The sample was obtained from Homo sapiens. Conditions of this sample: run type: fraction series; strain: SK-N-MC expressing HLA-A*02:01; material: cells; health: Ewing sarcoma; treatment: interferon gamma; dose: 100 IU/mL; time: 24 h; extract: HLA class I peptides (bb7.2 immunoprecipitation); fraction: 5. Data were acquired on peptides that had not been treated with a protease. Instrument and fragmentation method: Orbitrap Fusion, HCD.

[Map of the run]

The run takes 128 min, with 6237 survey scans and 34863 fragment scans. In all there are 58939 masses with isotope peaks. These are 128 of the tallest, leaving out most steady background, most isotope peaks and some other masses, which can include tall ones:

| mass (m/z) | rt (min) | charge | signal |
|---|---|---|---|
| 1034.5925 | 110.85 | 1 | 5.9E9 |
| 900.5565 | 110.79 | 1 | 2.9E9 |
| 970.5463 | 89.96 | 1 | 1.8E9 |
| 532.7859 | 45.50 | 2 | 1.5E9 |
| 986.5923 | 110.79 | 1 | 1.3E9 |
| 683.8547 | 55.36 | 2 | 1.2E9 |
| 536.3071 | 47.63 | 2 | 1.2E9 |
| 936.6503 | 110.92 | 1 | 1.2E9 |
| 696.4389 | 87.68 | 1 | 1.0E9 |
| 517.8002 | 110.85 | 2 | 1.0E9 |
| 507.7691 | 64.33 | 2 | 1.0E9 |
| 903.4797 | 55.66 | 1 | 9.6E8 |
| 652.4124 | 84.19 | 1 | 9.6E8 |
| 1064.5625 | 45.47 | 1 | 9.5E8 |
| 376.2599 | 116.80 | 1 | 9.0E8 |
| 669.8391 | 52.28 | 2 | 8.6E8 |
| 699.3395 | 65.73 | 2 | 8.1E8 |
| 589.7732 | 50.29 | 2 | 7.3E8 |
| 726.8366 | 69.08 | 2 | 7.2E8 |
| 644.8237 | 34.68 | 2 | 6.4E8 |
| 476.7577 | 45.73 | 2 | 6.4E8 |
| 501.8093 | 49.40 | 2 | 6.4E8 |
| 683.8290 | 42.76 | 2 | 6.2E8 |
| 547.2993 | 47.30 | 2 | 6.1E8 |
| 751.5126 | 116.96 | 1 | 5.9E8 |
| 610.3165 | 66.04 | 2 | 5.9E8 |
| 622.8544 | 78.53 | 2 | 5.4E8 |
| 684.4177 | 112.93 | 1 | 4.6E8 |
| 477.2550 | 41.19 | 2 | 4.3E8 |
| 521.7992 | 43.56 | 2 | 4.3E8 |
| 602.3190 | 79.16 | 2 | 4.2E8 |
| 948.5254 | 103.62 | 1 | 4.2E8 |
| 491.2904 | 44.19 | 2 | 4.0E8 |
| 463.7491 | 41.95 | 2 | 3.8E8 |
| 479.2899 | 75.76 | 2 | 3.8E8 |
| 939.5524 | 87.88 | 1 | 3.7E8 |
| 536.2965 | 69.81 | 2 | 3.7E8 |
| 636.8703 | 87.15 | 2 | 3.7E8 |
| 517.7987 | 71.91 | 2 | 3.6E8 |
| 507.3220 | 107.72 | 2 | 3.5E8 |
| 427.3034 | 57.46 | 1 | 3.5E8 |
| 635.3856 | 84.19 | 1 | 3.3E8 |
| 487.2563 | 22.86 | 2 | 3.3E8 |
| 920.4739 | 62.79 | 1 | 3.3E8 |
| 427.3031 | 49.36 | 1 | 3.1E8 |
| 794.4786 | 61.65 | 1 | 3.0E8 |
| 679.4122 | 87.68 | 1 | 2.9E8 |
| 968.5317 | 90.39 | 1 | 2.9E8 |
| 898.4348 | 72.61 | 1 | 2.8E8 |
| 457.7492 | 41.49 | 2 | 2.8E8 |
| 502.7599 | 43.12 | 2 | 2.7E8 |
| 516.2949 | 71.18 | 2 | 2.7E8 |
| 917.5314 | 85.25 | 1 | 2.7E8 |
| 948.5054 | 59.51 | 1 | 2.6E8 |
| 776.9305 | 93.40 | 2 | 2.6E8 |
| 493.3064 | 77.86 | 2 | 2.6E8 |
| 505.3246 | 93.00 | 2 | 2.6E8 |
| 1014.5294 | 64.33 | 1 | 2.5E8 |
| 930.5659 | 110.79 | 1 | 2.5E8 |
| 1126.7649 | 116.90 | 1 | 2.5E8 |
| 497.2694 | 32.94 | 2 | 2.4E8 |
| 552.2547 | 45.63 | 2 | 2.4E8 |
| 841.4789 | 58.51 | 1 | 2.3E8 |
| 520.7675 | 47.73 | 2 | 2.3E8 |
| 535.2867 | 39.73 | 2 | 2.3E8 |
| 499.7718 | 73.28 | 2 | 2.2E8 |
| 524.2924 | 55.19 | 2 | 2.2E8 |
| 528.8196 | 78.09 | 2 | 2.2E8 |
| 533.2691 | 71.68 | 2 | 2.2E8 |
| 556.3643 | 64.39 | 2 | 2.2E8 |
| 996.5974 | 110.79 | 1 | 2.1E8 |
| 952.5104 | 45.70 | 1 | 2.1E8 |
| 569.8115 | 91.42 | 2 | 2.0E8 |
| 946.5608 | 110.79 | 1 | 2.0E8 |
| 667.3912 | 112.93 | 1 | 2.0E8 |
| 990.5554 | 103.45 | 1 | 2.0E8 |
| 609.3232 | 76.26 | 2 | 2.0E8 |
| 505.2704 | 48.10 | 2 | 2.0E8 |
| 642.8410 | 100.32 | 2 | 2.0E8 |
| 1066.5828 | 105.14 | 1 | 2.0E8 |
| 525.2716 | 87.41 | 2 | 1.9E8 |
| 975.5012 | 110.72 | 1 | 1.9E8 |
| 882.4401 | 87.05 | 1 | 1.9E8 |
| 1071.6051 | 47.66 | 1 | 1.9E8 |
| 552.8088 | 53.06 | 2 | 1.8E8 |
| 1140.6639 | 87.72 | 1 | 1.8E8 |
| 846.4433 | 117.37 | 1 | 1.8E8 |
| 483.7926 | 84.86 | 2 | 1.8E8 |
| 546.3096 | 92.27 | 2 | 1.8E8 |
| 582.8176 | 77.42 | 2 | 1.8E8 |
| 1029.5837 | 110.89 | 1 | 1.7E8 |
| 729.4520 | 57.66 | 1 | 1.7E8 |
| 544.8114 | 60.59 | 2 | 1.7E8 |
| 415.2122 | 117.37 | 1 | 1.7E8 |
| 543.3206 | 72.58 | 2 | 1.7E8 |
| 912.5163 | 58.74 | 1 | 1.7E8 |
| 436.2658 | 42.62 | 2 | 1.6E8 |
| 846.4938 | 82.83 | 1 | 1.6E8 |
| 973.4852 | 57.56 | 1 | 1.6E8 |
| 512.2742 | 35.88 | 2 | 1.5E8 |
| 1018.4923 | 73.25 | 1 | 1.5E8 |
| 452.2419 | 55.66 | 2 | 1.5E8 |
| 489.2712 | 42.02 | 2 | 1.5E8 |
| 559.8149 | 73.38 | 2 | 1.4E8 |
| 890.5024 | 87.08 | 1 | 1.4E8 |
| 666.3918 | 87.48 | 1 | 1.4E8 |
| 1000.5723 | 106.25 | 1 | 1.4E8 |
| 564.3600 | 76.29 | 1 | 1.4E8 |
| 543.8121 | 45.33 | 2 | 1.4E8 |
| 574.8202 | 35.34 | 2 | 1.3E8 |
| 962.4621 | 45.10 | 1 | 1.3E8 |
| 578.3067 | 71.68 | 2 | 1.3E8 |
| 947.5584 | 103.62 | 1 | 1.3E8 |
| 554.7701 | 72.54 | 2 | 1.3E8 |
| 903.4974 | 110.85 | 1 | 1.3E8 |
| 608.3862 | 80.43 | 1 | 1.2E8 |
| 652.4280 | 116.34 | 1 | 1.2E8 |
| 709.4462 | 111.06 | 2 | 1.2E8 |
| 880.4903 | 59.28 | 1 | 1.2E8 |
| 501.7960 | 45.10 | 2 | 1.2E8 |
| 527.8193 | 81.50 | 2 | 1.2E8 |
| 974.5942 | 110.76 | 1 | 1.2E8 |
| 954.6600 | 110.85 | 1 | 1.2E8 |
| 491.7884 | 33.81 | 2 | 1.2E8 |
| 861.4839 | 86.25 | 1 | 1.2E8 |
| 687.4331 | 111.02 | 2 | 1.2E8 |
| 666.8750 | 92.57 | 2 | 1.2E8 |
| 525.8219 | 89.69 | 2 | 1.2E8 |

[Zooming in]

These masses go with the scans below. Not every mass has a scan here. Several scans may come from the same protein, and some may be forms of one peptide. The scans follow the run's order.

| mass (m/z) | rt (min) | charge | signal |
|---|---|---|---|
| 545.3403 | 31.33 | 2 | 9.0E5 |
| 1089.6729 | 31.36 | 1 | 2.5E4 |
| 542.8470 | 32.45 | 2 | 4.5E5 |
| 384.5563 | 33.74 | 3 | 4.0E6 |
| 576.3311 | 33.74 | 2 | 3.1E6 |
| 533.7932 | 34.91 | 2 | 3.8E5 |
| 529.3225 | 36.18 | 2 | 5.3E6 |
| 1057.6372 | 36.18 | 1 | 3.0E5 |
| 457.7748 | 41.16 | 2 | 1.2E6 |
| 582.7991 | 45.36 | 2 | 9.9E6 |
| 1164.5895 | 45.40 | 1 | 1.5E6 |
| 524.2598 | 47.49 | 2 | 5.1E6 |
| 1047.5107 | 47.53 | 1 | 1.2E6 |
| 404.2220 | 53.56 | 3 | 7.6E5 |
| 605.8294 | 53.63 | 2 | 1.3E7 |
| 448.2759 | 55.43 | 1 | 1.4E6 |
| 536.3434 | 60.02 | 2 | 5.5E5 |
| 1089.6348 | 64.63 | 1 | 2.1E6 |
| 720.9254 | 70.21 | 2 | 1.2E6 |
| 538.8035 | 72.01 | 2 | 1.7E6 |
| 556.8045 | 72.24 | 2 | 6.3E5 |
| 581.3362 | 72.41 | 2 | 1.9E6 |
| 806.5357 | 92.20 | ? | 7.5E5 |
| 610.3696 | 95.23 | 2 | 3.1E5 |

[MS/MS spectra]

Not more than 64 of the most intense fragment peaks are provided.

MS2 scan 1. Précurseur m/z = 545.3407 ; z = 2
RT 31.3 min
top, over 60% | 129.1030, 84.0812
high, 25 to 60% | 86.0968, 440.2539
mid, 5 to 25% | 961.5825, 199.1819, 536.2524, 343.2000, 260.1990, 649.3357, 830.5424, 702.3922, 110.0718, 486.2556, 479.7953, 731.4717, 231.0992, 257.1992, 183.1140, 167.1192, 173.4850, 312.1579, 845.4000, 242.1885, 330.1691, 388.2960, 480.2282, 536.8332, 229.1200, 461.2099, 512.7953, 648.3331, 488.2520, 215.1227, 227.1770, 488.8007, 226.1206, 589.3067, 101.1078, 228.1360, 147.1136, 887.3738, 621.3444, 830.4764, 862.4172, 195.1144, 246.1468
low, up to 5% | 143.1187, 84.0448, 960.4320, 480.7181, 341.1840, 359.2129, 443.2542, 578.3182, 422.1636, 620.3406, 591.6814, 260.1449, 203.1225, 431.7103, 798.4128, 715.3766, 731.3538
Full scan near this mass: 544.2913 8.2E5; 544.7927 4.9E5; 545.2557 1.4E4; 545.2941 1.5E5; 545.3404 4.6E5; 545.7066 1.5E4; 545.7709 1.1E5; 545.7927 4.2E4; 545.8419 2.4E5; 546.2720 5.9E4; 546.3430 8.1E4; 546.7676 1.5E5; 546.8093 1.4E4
Peak annotations: y2 +KI = 260.1990 | y3 +K = 388.2960 | y6 +TEI = 731.4717 | y7 +V = 830.5424 | y8 +M = 961.5825 | b2 +KM = 260.1449 | b3 +V = 359.2129 | b5 +TE = 589.3067 | b6 +I = 702.3922 | b8(2+) +KK = 479.7953 | y2-H2O = 242.1885 | a1 = 101.1078 | precursor-NH3(2+) = 536.8332 | int VTE-H2O = 312.1579 | int VTE = 330.1691 | int VTEI = 443.2542 | int MVTE = 461.2099 | immonium E-H2O = 84.0448 | immonium K-NH3 = 84.0812 | immonium L/I = 86.0968
Proposed sequence: KMVTEIKKI
ID confidence: very strong

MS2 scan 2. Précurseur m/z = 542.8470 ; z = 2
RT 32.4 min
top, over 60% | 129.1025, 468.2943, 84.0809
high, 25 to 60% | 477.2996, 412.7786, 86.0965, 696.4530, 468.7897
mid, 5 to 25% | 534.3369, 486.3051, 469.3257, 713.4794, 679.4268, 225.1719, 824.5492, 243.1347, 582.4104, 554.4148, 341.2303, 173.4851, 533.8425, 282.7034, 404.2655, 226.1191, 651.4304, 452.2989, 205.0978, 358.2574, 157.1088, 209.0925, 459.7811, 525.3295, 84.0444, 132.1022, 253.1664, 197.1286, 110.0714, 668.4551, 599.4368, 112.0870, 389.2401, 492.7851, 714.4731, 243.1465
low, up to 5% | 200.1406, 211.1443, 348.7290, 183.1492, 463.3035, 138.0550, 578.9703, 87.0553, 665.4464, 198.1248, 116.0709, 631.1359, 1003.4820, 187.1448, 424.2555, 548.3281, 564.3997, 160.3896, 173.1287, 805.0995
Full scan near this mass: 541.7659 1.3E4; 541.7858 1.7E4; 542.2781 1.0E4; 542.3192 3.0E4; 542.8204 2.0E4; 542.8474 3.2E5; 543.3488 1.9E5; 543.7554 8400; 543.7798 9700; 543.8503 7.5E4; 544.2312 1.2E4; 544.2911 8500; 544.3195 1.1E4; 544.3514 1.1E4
Peak annotations: y1 +L = 132.1022 | y3 +KE = 389.2401 | b3 +RLA = 341.2303 | b4 +K = 469.3257 | b5 +L = 582.4104 | b6 +N = 696.4530 | b6(2+) = 348.7290 | b7 +K = 824.5492 | b7(2+) = 412.7786 | b8(2+) +E = 477.2996 | y2-H2O = 243.1347 | b2-NH3 = 253.1664 | b4-NH3 = 452.2989 | b5-H2O = 564.3997 | b5-H2O(2+) = 282.7034 | b6-NH3 = 679.4268 | b7-NH3(2+) = 404.2655 | b8-H2O(2+) = 468.2943 | b8-NH3(2+) = 468.7897 | a5 = 554.4148 | a6 = 668.4551 | precursor-H2O(2+) = 533.8425 | precursor-NH3(2+) = 534.3369 | int AK = 200.1406 | int NK = 243.1465 | immonium E-H2O = 84.0444 | immonium K-NH3 = 84.0809 | immonium L/I = 86.0965 | immonium N = 87.0553 | immonium R-NH3 = 112.0870
Proposed sequence: RLAKLNKEL
ID confidence: very strong

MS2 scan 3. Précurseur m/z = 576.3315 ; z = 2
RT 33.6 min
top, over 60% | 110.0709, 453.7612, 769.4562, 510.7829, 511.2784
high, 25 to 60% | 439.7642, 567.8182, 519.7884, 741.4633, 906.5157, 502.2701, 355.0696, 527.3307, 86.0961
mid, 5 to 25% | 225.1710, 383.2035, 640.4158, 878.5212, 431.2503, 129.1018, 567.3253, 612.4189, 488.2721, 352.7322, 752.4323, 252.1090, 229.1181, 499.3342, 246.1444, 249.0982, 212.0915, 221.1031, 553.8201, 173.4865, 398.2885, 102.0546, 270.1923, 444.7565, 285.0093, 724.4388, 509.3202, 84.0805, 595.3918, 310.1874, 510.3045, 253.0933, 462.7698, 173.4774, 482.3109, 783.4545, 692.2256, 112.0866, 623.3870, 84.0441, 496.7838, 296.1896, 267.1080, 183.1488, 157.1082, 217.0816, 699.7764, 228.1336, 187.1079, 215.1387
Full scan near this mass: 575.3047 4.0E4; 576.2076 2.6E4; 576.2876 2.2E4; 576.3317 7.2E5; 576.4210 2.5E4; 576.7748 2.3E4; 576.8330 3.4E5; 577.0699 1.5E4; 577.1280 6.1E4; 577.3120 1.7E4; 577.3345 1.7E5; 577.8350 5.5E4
Peak annotations: y2 +NL = 246.1444 | y3 +H = 383.2035 | b2 +RL = 270.1923 | b3 +K = 398.2885 | b4 +E = 527.3307 | b5 +I = 640.4158 | b6 +E = 769.4562 | b7 +H = 906.5157 | b7(2+) = 453.7612 | b8(2+) +N = 510.7829 | y2-H2O = 228.1336 | y2-NH3 = 229.1181 | b4-H2O = 509.3202 | b4-NH3 = 510.3045 | b5-NH3 = 623.3870 | b6-NH3 = 752.4323 | b7-H2O(2+) = 444.7565 | b8-NH3(2+) = 502.2701 | a4 = 499.3342 | a5 = 612.4189 | a6 = 741.4633 | a7 = 878.5212 | precursor-H2O(2+) = 567.3253 | precursor-NH3(2+) = 567.8182 | int EH-H2O = 249.0982 | int HN = 252.1090 | int EH = 267.1080 | immonium E-H2O = 84.0441 | immonium K-NH3 = 84.0805 | immonium L/I = 86.0961 | immonium E = 102.0546 | immonium H = 110.0709 | immonium R-NH3 = 112.0866
Proposed sequence: RLKEIEHNL
ID confidence: very strong

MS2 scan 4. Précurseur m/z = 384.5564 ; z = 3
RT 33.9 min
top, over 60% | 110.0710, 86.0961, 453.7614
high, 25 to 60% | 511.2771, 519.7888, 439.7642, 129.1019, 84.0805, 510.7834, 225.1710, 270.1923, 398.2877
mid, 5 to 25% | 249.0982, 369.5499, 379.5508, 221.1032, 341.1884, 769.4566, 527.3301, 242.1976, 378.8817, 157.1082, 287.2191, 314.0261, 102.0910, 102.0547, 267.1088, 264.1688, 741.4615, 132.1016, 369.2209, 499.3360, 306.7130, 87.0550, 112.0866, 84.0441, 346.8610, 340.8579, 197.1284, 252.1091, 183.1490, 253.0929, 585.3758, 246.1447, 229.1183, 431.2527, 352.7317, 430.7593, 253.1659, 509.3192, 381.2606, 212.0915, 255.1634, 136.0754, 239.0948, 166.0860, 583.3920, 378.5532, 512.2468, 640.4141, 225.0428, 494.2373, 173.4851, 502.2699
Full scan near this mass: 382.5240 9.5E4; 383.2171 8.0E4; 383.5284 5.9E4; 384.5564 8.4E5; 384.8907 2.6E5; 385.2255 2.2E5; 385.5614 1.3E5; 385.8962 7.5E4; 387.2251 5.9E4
Same neutral mass as scan 3, in a different charge state and at about the same time. Recurring here: that scan's b2, b3, b4, b5, b6, b7(2+), b8(2+) and y2.
Peak annotations: y1 +L = 132.1016 | y2 +N = 246.1447 | y4 +EH = 512.2468 | b2 +RL = 270.1923 | b3 +K = 398.2877 | b4 +E = 527.3301 | b4(2+) = 264.1688 | b5 +I = 640.4141 | b6 +E = 769.4566 | b7(2+) +H = 453.7614 | b8(2+) +N = 510.7834 | y2-NH3 = 229.1183 | y4-H2O = 494.2373 | b2-NH3 = 253.1659 | b3-NH3 = 381.2606 | b4-H2O = 509.3192 | b4-H2O(2+) = 255.1634 | b8-NH3(2+) = 502.2699 | a2 = 242.1976 | a4 = 499.3360 | a6 = 741.4615 | precursor-H2O(3+) = 378.5532 | precursor-NH3(3+) = 378.8817 | int EH-H2O = 249.0982 | int HN = 252.1091 | int EH = 267.1088 | immonium E-H2O = 84.0441 | immonium K-NH3 = 84.0805 | immonium L/I = 86.0961 | immonium N = 87.0550 | immonium E = 102.0547 | immonium H = 110.0710 | immonium R-NH3 = 112.0866
Proposed sequence: RLKEIEHNL
ID confidence: very strong

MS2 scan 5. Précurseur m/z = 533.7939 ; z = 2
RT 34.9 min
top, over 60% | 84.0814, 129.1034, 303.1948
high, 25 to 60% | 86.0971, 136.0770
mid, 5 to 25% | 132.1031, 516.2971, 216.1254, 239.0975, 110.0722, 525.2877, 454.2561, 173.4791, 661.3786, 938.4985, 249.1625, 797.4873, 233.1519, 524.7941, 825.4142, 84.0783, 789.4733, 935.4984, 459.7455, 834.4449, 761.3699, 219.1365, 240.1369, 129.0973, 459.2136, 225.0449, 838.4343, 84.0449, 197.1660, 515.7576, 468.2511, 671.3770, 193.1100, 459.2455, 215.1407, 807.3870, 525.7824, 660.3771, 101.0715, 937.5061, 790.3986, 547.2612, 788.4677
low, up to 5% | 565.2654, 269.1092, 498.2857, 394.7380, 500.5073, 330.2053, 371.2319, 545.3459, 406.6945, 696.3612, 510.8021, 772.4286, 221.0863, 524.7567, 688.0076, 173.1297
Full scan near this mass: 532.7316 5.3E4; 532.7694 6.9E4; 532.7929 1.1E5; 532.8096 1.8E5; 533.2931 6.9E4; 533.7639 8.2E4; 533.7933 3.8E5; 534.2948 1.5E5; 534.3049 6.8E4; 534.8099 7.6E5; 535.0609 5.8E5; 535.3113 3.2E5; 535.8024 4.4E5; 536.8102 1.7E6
Peak annotations: y1 +I = 132.1031 | y2 +T = 233.1519 | y6 = 696.3612 | y7 +E = 825.4142 | y8 +L = 938.4985 | b3 +KLE = 371.2319 | b6 +KGD = 671.3770 | b7 +Y = 834.4449 | b8 +T = 935.4984 | b8(2+) = 468.2511 | y2-H2O = 215.1407 | y7-H2O = 807.3870 | b8-H2O(2+) = 459.2455 | b8-NH3(2+) = 459.7455 | precursor-H2O(2+) = 524.7941 | precursor-NH3(2+) = 525.2877 | immonium E-H2O = 84.0449 | immonium K-NH3 = 84.0814 | immonium L/I = 86.0971 | immonium Y = 136.0770
Proposed sequence: KLEKGDYTI
ID confidence: very strong

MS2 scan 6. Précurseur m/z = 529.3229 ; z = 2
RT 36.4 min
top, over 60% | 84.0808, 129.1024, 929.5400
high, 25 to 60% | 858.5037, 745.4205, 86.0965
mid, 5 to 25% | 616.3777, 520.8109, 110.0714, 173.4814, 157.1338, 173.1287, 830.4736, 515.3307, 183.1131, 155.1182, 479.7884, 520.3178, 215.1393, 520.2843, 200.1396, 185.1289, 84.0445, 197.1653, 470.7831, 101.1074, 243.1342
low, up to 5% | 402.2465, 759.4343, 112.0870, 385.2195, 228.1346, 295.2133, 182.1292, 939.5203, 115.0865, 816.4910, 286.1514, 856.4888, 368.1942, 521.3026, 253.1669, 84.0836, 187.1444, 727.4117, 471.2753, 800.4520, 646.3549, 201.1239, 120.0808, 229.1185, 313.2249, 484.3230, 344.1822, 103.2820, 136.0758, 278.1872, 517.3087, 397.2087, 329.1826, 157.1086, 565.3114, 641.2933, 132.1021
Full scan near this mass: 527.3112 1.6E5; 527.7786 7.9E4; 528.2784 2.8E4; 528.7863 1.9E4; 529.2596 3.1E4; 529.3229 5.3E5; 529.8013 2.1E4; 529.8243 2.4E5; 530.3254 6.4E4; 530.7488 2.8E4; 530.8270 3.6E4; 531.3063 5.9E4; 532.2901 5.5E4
Peak annotations: y3 +RQV = 402.2465 | y4 +L = 515.3307 | y5 +T = 616.3777 | y6 +E = 745.4205 | y7 +L = 858.5037 | y8 +A = 929.5400 | b2 +KA = 200.1396 | b3 +L = 313.2249 | b8(2+) = 470.7831 | y2-H2O = 228.1346 | y2-NH3 = 229.1185 | y3-NH3 = 385.2195 | y6-H2O = 727.4117 | b2-H2O = 182.1292 | b2-NH3 = 183.1131 | b3-H2O = 295.2133 | a1 = 101.1074 | precursor-H2O(2+) = 520.3178 | precursor-NH3(2+) = 520.8109 | int AL-CO = 157.1338 | int AL = 185.1289 | int TL-CO = 187.1444 | int TL = 215.1393 | int LE = 243.1342 | int LET = 344.1822 | immonium E-H2O = 84.0445 | immonium K-NH3 = 84.0808 | immonium L/I = 86.0965 | immonium R-NH3 = 112.0870
Proposed sequence: KALETLRQV
ID confidence: very strong

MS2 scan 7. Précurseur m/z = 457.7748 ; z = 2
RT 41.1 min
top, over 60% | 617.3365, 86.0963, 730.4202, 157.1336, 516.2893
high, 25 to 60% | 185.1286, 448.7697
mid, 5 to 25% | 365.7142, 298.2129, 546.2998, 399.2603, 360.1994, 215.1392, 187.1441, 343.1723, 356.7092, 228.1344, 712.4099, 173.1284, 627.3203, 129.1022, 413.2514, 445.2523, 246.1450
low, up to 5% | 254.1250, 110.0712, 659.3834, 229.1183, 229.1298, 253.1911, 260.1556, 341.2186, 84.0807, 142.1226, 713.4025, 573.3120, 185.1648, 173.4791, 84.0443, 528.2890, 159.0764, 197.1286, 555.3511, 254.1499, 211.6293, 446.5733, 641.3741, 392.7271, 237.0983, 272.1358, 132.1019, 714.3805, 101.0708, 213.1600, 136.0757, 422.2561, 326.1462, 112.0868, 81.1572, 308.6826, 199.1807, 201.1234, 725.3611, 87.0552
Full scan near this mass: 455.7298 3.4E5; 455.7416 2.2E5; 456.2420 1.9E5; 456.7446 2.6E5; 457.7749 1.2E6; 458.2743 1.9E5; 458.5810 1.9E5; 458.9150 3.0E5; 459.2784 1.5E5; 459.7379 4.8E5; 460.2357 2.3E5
Peak annotations: y3 +NRA = 360.1994 | y5 +GV = 516.2893 | y6 +T = 617.3365 | y7 +L = 730.4202 | y7(2+) = 365.7142 | y8(2+) +L = 422.2561 | b2 +AL = 185.1286 | b3 +L = 298.2129 | b4 +T = 399.2603 | b6 +GV = 555.3511 | b8(2+) +NR = 413.2514 | y2-NH3 = 229.1298 | y3-NH3 = 343.1723 | y7-H2O = 712.4099 | y7-H2O(2+) = 356.7092 | a2 = 157.1336 | precursor-H2O(2+) = 448.7697 | int TG = 159.0764 | int LT-CO = 187.1441 | int LT-H2O = 197.1286 | int LT = 215.1392 | immonium L/I = 86.0963 | immonium N = 87.0552 | immonium R-NH3 = 112.0868
Proposed sequence: ALLTGVNRA
ID confidence: strong

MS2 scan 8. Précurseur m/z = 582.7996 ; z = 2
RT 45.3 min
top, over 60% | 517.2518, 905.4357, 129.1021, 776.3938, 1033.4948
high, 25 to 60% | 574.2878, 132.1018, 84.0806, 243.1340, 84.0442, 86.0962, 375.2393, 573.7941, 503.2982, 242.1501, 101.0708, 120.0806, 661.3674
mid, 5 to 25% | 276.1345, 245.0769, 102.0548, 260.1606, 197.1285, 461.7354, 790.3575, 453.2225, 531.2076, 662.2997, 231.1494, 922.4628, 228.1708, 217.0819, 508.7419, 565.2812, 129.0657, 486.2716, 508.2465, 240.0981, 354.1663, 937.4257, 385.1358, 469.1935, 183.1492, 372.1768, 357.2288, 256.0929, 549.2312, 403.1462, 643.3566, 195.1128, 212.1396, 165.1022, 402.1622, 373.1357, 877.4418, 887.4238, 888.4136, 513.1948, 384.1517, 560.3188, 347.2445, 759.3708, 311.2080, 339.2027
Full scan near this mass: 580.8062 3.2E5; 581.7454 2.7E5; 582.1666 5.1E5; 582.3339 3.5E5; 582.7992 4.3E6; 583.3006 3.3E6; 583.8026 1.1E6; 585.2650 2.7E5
Peak annotations: y1 +L = 132.1018 | y2 +Q = 260.1606 | y6 = 662.2997 | y7 +Q = 790.3575 | y8 +F = 937.4257 | b2 +KV = 228.1708 | b3 +F = 375.2393 | b4 +Q = 503.2982 | b5 +G = 560.3188 | b6 +T = 661.3674 | b7 +D = 776.3938 | b8 +E = 905.4357 | b8(2+) = 453.2225 | b9 +Q = 1033.4948 | b9(2+) = 517.2518 | y2-H2O = 242.1501 | y2-NH3 = 243.1340 | y3-NH3 = 372.1768 | b3-H2O = 357.2288 | b4-NH3 = 486.2716 | b6-H2O = 643.3566 | b7-NH3 = 759.3708 | b8-H2O = 887.4238 | b8-NH3 = 888.4136 | b9-H2O(2+) = 508.2465 | b9-NH3(2+) = 508.7419 | a3 = 347.2445 | a8 = 877.4418 | precursor-H2O(2+) = 573.7941 | precursor-NH3(2+) = 574.2878 | int TD = 217.0819 | int DE = 245.0769 | int FQ = 276.1345 | int DEQ = 373.1357 | int QGTD = 402.1622 | int GTDE = 403.1462 | immonium E-H2O = 84.0442 | immonium K-NH3 = 84.0806 | immonium L/I = 86.0962 | immonium Q = 101.0708 | immonium E = 102.0548 | immonium F = 120.0806
Proposed sequence: KVFQGTDEQL
ID confidence: very strong

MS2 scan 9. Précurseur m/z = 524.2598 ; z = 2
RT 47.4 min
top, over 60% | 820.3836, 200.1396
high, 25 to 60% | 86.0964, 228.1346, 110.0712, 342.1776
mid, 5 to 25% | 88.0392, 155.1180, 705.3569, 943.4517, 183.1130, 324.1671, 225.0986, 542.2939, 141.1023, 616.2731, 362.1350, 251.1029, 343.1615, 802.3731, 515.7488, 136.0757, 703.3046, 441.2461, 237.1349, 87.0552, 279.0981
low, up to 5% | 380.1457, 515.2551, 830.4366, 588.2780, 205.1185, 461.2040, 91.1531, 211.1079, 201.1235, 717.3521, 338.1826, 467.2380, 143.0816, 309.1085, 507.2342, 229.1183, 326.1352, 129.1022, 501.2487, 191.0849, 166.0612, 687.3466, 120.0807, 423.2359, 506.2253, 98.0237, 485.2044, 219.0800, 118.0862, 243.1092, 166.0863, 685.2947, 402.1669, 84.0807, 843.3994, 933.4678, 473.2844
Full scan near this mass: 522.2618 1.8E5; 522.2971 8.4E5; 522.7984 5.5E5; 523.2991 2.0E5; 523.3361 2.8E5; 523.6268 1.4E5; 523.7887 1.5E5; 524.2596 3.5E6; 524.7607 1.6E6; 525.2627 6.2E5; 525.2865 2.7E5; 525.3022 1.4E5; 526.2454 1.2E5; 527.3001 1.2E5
Peak annotations: y1 +V = 118.0862 | y2 +S = 205.1185 | y3 +H = 342.1776 | y4 +V = 441.2461 | y5 +T = 542.2939 | y6 +Y = 705.3569 | y7 +D = 820.3836 | y8 +I = 933.4678 | y8(2+) = 467.2380 | b2 +NI = 228.1346 | b3 +D = 343.1615 | b4 +Y = 506.2253 | b7 +TVH = 843.3994 | y3-H2O = 324.1671 | y4-H2O = 423.2359 | y6-H2O = 687.3466 | y7-H2O = 802.3731 | b2-NH3 = 211.1079 | b3-NH3 = 326.1352 | a1 = 87.0552 | a2 = 200.1396 | precursor-H2O(2+) = 515.2551 | precursor-NH3(2+) = 515.7488 | int TV-H2O = 183.1130 | int TV = 201.1235 | int HS = 225.0986 | int ID = 229.1183 | int VH = 237.1349 | int DY-CO = 251.1029 | int DY = 279.0981 | int TVH = 338.1826 | int DYT-H2O = 362.1350 | int DYT = 380.1457 | int YTVH = 501.2487 | immonium L/I = 86.0964 | immonium D = 88.0392 | immonium H = 110.0712 | immonium Y = 136.0757
Proposed sequence: NIDYTVHSV
ID confidence: very strong

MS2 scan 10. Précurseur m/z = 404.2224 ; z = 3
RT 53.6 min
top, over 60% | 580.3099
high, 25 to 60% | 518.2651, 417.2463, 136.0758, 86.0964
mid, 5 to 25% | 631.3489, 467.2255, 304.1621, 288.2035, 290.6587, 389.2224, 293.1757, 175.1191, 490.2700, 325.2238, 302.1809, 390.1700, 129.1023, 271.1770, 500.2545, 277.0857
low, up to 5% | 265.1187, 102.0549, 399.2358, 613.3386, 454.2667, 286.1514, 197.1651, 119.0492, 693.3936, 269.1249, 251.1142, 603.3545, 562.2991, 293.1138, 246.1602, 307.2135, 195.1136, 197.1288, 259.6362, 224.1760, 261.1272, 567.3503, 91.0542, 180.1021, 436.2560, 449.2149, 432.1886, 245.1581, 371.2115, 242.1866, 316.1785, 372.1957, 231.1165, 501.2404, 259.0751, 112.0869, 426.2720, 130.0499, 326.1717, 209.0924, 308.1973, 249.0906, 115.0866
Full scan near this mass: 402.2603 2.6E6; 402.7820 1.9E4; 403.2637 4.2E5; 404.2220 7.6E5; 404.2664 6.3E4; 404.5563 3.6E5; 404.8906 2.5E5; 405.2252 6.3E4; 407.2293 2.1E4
Peak annotations: y2 +RL = 288.2035 | y3 +E = 417.2463 | y4 +Y = 580.3099 | y4(2+) = 290.6587 | y5 +L = 693.3936 | b2 +KL = 242.1866 | b3 +M[Oxidation] = 389.2224 | b3(2+) = 195.1136 | b4 +E = 518.2651 | b4(2+) = 259.6362 | b5 +L = 631.3489 | b5(2+) = 316.1785 | y2-NH3 = 271.1770 | y3-H2O = 399.2358 | y4-H2O = 562.2991 | b2-H2O = 224.1760 | b3-CH4SO = 325.2238 | b3-H2O = 371.2115 | b3-NH3 = 372.1957 | b4-CH4SO = 454.2667 | b4-H2O = 500.2545 | b4-NH3 = 501.2404 | b5-CH4SO = 567.3503 | b5-H2O = 613.3386 | a4 = 490.2700 | a5 = 603.3545 | int M[Oxidation]E-CO = 249.0906 | int M[Oxidation]E-H2O = 259.0751 | int LM[Oxidation] = 261.1272 | int YE-CO = 265.1187 | int M[Oxidation]E = 277.0857 | int ER = 286.1514 | int YE = 293.1138 | int LM[Oxidation]E = 390.1700 | int YER = 449.2149 | immonium L/I = 86.0964 | immonium E = 102.0549 | immonium R-NH3 = 112.0869 | immonium Y = 136.0758
Proposed sequence: KLM[Oxidation]ELYERL
ID confidence: very strong

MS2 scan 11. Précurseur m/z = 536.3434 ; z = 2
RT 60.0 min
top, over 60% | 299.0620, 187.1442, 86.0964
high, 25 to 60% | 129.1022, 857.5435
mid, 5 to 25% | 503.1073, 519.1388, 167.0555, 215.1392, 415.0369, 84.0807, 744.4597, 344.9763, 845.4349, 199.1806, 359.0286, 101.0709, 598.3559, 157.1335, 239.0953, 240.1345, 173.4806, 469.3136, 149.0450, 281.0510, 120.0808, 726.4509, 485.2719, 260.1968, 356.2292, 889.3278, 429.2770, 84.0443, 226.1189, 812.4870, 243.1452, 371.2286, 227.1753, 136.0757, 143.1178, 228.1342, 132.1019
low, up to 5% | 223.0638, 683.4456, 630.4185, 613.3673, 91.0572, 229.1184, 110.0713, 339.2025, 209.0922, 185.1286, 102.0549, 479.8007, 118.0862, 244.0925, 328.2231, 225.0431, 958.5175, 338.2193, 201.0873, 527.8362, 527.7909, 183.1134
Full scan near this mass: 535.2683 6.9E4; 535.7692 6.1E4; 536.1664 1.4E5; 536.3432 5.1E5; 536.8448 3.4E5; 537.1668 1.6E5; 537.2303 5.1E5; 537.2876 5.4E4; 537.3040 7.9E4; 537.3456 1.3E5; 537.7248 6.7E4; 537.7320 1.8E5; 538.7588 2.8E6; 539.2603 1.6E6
Peak annotations: y1 +L = 132.1019 | y2 +K = 260.1968 | y5 +KIE = 630.4185 | y6 +N = 744.4597 | y7 +L = 857.5435 | y7(2+) = 429.2770 | b2 +TL = 215.1392 | b3 +L = 328.2231 | b6 +NKI = 683.4456 | b7 +E = 812.4870 | y3-H2O = 371.2286 | y6-H2O = 726.4509 | a2 = 187.1442 | int LNK = 356.2292 | int LLNK = 469.3136 | int NKIE = 485.2719 | immonium E-H2O = 84.0443 | immonium K-NH3 = 84.0807 | immonium L/I = 86.0964 | immonium E = 102.0549
Proposed sequence: TLLNKIEKL
ID confidence: very strong

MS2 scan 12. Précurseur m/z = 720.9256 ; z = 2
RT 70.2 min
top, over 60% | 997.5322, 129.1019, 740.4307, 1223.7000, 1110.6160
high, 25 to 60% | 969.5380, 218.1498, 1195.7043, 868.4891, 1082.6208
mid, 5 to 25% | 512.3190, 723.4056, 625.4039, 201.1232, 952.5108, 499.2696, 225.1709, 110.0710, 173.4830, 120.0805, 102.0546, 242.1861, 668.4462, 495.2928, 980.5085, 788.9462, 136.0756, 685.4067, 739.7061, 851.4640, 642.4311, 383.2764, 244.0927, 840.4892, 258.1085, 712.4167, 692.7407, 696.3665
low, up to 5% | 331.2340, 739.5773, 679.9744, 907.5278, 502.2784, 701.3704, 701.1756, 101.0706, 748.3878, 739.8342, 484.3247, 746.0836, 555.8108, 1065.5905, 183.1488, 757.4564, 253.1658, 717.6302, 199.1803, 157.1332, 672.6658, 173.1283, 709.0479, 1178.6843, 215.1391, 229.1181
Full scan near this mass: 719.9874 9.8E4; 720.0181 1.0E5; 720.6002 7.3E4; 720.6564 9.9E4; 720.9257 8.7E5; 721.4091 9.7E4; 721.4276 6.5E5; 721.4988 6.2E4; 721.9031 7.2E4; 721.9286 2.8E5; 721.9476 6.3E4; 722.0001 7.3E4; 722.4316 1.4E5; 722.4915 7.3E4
Peak annotations: y2 +KA = 218.1498 | y3 +I = 331.2340 | b3 +RIL = 383.2764 | b4 +E = 512.3190 | b5 +L = 625.4039 | b6 +D = 740.4307 | b7 +Q = 868.4891 | b8 +E = 997.5322 | b8(2+) = 499.2696 | b9 +L = 1110.6160 | b9(2+) = 555.8108 | b10 +I = 1223.7000 | y2-NH3 = 201.1232 | b2-NH3 = 253.1658 | b4-NH3 = 495.2928 | b6-NH3 = 723.4056 | b7-NH3 = 851.4640 | b8-NH3 = 980.5085 | a4 = 484.3247 | a7 = 840.4892 | a8 = 969.5380 | a9 = 1082.6208 | a10 = 1195.7043 | precursor-NH3(2+) = 712.4167 | int LD = 229.1181 | int IK = 242.1861 | int DQ = 244.0927 | int QE = 258.1085 | immonium Q = 101.0706 | immonium E = 102.0546
Proposed sequence: RILELDQELIKA
ID confidence: very strong

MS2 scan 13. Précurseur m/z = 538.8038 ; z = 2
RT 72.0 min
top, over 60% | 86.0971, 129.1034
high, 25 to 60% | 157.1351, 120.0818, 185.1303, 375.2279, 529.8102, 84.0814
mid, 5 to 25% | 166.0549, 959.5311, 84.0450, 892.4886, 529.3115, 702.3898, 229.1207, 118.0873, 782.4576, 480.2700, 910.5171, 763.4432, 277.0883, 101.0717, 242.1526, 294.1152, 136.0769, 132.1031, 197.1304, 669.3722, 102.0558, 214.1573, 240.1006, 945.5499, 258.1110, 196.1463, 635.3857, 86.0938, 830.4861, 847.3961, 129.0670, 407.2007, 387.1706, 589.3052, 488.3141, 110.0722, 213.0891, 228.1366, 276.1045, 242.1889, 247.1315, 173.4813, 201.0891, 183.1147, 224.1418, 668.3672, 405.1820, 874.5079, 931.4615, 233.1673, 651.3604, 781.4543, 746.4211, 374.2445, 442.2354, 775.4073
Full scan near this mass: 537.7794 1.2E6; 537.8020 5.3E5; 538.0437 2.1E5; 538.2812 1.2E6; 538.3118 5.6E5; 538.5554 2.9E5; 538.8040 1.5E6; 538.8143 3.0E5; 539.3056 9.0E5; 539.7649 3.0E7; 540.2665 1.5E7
Peak annotations: y1 +V = 118.0873 | y2 +E = 247.1315 | y3 +K = 375.2279 | y4 +I = 488.3141 | y5 +F = 635.3857 | y6 +Q = 763.4432 | y7 +E = 892.4886 | b2 +AL = 185.1303 | b4 +EQ = 442.2354 | b5 +F = 589.3052 | b6 +I = 702.3898 | b7 +K = 830.4861 | b8 +E = 959.5311 | b8(2+) = 480.2700 | y2-H2O = 229.1207 | y6-NH3 = 746.4211 | a2 = 157.1351 | int EQ-H2O = 240.1006 | int IK = 242.1889 | int EQ = 258.1110 | int EQF-H2O = 387.1706 | int EQF = 405.1820 | immonium E-H2O = 84.0450 | immonium K-NH3 = 84.0814 | immonium L/I = 86.0971 | immonium Q = 101.0717 | immonium E = 102.0558 | immonium F = 120.0818
Proposed sequence: ALEQFIKEV
ID confidence: very strong

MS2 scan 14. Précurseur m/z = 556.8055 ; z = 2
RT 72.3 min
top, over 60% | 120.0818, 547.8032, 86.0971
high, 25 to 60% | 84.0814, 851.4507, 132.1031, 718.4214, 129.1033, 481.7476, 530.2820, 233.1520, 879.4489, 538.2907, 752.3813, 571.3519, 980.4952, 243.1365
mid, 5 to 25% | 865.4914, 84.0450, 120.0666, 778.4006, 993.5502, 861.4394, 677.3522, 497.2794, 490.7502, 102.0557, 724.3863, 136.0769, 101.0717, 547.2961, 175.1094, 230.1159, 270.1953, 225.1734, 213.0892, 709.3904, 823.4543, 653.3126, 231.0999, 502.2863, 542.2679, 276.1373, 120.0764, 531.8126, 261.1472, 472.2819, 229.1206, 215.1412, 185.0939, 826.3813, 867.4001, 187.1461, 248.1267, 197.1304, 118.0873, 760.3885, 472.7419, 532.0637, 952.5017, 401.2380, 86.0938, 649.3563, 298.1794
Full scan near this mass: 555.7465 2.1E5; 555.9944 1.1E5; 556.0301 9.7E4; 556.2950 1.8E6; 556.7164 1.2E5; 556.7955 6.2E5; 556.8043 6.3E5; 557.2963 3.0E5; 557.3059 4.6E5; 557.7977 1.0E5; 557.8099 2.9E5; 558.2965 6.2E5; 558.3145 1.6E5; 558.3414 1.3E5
Peak annotations: y1 +T = 120.0666 | y2 +Q = 248.1267 | y4 +FF = 542.2679 | b4 = 472.2819 | b5 +V = 571.3519 | b6 +F = 718.4214 | b7 +F = 865.4914 | b8 +Q = 993.5502 | b8(2+) = 497.2794 | y1-H2O = 102.0557 | y2-H2O = 230.1159 | y2-NH3 = 231.0999 | precursor-H2O(2+) = 547.8032 | immonium E-H2O = 84.0450 | immonium K-NH3 = 84.0814 | immonium L/I = 86.0971 | immonium Q = 101.0717 | immonium F = 120.0818
Proposed sequence: KTLEVFFQT
ID confidence: strong

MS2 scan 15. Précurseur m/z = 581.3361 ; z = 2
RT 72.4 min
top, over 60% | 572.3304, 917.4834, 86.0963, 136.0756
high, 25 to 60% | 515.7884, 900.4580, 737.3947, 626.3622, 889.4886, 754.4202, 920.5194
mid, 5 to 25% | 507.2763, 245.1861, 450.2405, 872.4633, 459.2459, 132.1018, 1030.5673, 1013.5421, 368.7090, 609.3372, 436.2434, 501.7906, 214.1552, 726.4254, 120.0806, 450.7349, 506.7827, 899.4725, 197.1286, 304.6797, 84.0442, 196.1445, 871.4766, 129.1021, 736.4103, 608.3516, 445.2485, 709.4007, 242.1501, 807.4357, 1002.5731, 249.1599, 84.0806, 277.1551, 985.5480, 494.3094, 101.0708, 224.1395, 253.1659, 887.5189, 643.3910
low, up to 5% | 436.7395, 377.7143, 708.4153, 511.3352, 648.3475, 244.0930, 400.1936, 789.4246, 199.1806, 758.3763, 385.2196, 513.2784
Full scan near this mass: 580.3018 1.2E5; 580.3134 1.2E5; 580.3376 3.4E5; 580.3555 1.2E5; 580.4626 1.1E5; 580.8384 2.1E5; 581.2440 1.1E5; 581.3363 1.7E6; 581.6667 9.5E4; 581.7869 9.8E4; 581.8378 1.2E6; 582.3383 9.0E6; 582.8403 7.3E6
Peak annotations: y1 +L = 132.1018 | y2 +L = 245.1861 | y6 = 807.4357 | y7 +L = 920.5194 | b2 +QL = 242.1501 | b4 +LR = 511.3352 | b5 +D = 626.3622 | b6 +Q = 754.4202 | b6(2+) = 377.7143 | b7 +Y = 917.4834 | b7(2+) = 459.2459 | b8 +L = 1030.5673 | b8(2+) = 515.7884 | y6-H2O = 789.4246 | b2-H2O = 224.1395 | b4-NH3 = 494.3094 | b5-H2O = 608.3516 | b5-NH3 = 609.3372 | b5-H2O(2+) = 304.6797 | b6-H2O = 736.4103 | b6-NH3 = 737.3947 | b6-H2O(2+) = 368.7090 | b7-H2O = 899.4725 | b7-NH3 = 900.4580 | b7-H2O(2+) = 450.2405 | b7-NH3(2+) = 450.7349 | b8-NH3 = 1013.5421 | b8-H2O(2+) = 506.7827 | b8-NH3(2+) = 507.2763 | a1 = 101.0708 | a2 = 214.1552 | a6 = 726.4254 | a7 = 889.4886 | a8 = 1002.5731 | precursor-H2O(2+) = 572.3304 | int DQ = 244.0930 | int YL-CO = 249.1599 | int YL = 277.1551 | int LRD = 385.2196 | int RDQ = 400.1936 | int LRDQ = 513.2784 | immonium Q-NH3 = 84.0442 | immonium L/I = 86.0963 | immonium Y = 136.0756
Proposed sequence: QLLRDQYLL
ID confidence: very strong

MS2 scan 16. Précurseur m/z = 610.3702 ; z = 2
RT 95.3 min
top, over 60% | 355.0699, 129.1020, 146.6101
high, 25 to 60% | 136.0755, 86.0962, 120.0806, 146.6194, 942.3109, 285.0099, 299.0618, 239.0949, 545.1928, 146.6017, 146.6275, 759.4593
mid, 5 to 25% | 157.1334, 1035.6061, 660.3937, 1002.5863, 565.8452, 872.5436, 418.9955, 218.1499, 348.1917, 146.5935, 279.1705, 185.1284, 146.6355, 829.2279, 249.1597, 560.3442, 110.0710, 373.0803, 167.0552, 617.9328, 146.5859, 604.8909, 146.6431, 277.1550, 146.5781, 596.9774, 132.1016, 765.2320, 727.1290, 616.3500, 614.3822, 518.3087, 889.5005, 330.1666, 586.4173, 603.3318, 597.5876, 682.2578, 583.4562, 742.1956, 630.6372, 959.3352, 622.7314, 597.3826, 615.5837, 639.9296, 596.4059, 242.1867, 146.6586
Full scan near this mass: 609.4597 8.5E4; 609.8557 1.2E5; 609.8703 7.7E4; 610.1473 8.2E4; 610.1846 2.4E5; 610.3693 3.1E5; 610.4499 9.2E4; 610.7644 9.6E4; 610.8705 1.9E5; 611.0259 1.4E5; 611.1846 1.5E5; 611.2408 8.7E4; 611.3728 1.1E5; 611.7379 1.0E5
Peak annotations: y2 +KA = 218.1499 | y6 = 660.3937 | y7 +V = 759.4593 | y8 +L = 872.5436 | y9 +Y = 1035.6061 | y9(2+) = 518.3087 | b2 +AL = 185.1284 | b3 +Y = 348.1917 | b5 +LV = 560.3442 | b8 +SEI = 889.5005 | b9 +L = 1002.5863 | b10(2+) +K = 565.8452 | a2 = 157.1334 | int SEI = 330.1666 | immonium L/I = 86.0962 | immonium Y = 136.0755
Proposed sequence: ALYLVSEILKA
ID confidence: very strong

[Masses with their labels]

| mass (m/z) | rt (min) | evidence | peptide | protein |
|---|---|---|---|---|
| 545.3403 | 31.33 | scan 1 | KMVTEIKKI | GMPS |
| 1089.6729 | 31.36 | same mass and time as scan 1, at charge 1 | KMVTEIKKI | GMPS |
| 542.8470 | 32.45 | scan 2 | RLAKLNKEL | RAD50 |
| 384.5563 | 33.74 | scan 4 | RLKEIEHNL | RAD50 |
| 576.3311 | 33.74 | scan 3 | RLKEIEHNL | RAD50 |
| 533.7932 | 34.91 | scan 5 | KLEKGDYTI | TPP2 |
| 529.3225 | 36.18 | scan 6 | KALETLRQV | RAD50 |
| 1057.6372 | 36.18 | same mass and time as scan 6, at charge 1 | KALETLRQV | RAD50 |
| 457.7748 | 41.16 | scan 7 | ALLTGVNRA | CEBPZ |
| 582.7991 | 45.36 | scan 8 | KVFQGTDEQL | RAD50 |
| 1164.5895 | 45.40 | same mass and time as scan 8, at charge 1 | KVFQGTDEQL | RAD50 |
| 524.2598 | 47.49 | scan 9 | NIDYTVHSV | TPP2 |
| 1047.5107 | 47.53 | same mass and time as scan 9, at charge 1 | NIDYTVHSV | TPP2 |
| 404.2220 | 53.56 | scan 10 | KLM[Oxidation]ELYERL | ABCF2 |
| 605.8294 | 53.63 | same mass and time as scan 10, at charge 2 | KLM[Oxidation]ELYERL | ABCF2 |
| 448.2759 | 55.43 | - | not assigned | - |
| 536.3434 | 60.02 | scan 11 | TLLNKIEKL | RELCH |
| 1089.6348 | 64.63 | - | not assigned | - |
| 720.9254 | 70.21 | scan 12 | RILELDQELIKA | RAD50 |
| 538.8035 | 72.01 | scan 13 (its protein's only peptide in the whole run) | ALEQFIKEV | ABHD13 (rests on one peptide) |
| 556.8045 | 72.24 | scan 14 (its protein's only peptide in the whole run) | KTLEVFFQT | ALPK2 (rests on one peptide) |
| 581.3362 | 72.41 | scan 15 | QLLRDQYLL | RELCH |
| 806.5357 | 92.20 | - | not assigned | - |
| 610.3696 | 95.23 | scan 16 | ALYLVSEILKA | CEBPZ |

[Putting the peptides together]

- Scans 2, 3, 4, 6, 8 and 12: 5 peptides of DNA repair protein RAD50 (RAD50, Q92878). These scans cover residues 187-195, 254-262, 295-304, 473-484 and 593-601 of its 1312 residues.
- Scans 5 and 9: 2 peptides of Tripeptidyl-peptidase 2 (TPP2, P29144). These scans cover residues 470-478 and 880-888 of its 1249 residues.
- Scans 7 and 16: 2 peptides of CCAAT/enhancer-binding protein zeta (CEBPZ, Q03701). These scans cover residues 485-493 and 605-615 of its 1054 residues.
- Scans 11 and 15: 2 peptides of RAB11-binding protein RELCH (RELCH, Q9P260). These scans cover residues 100-108 and 724-732 of its 1216 residues.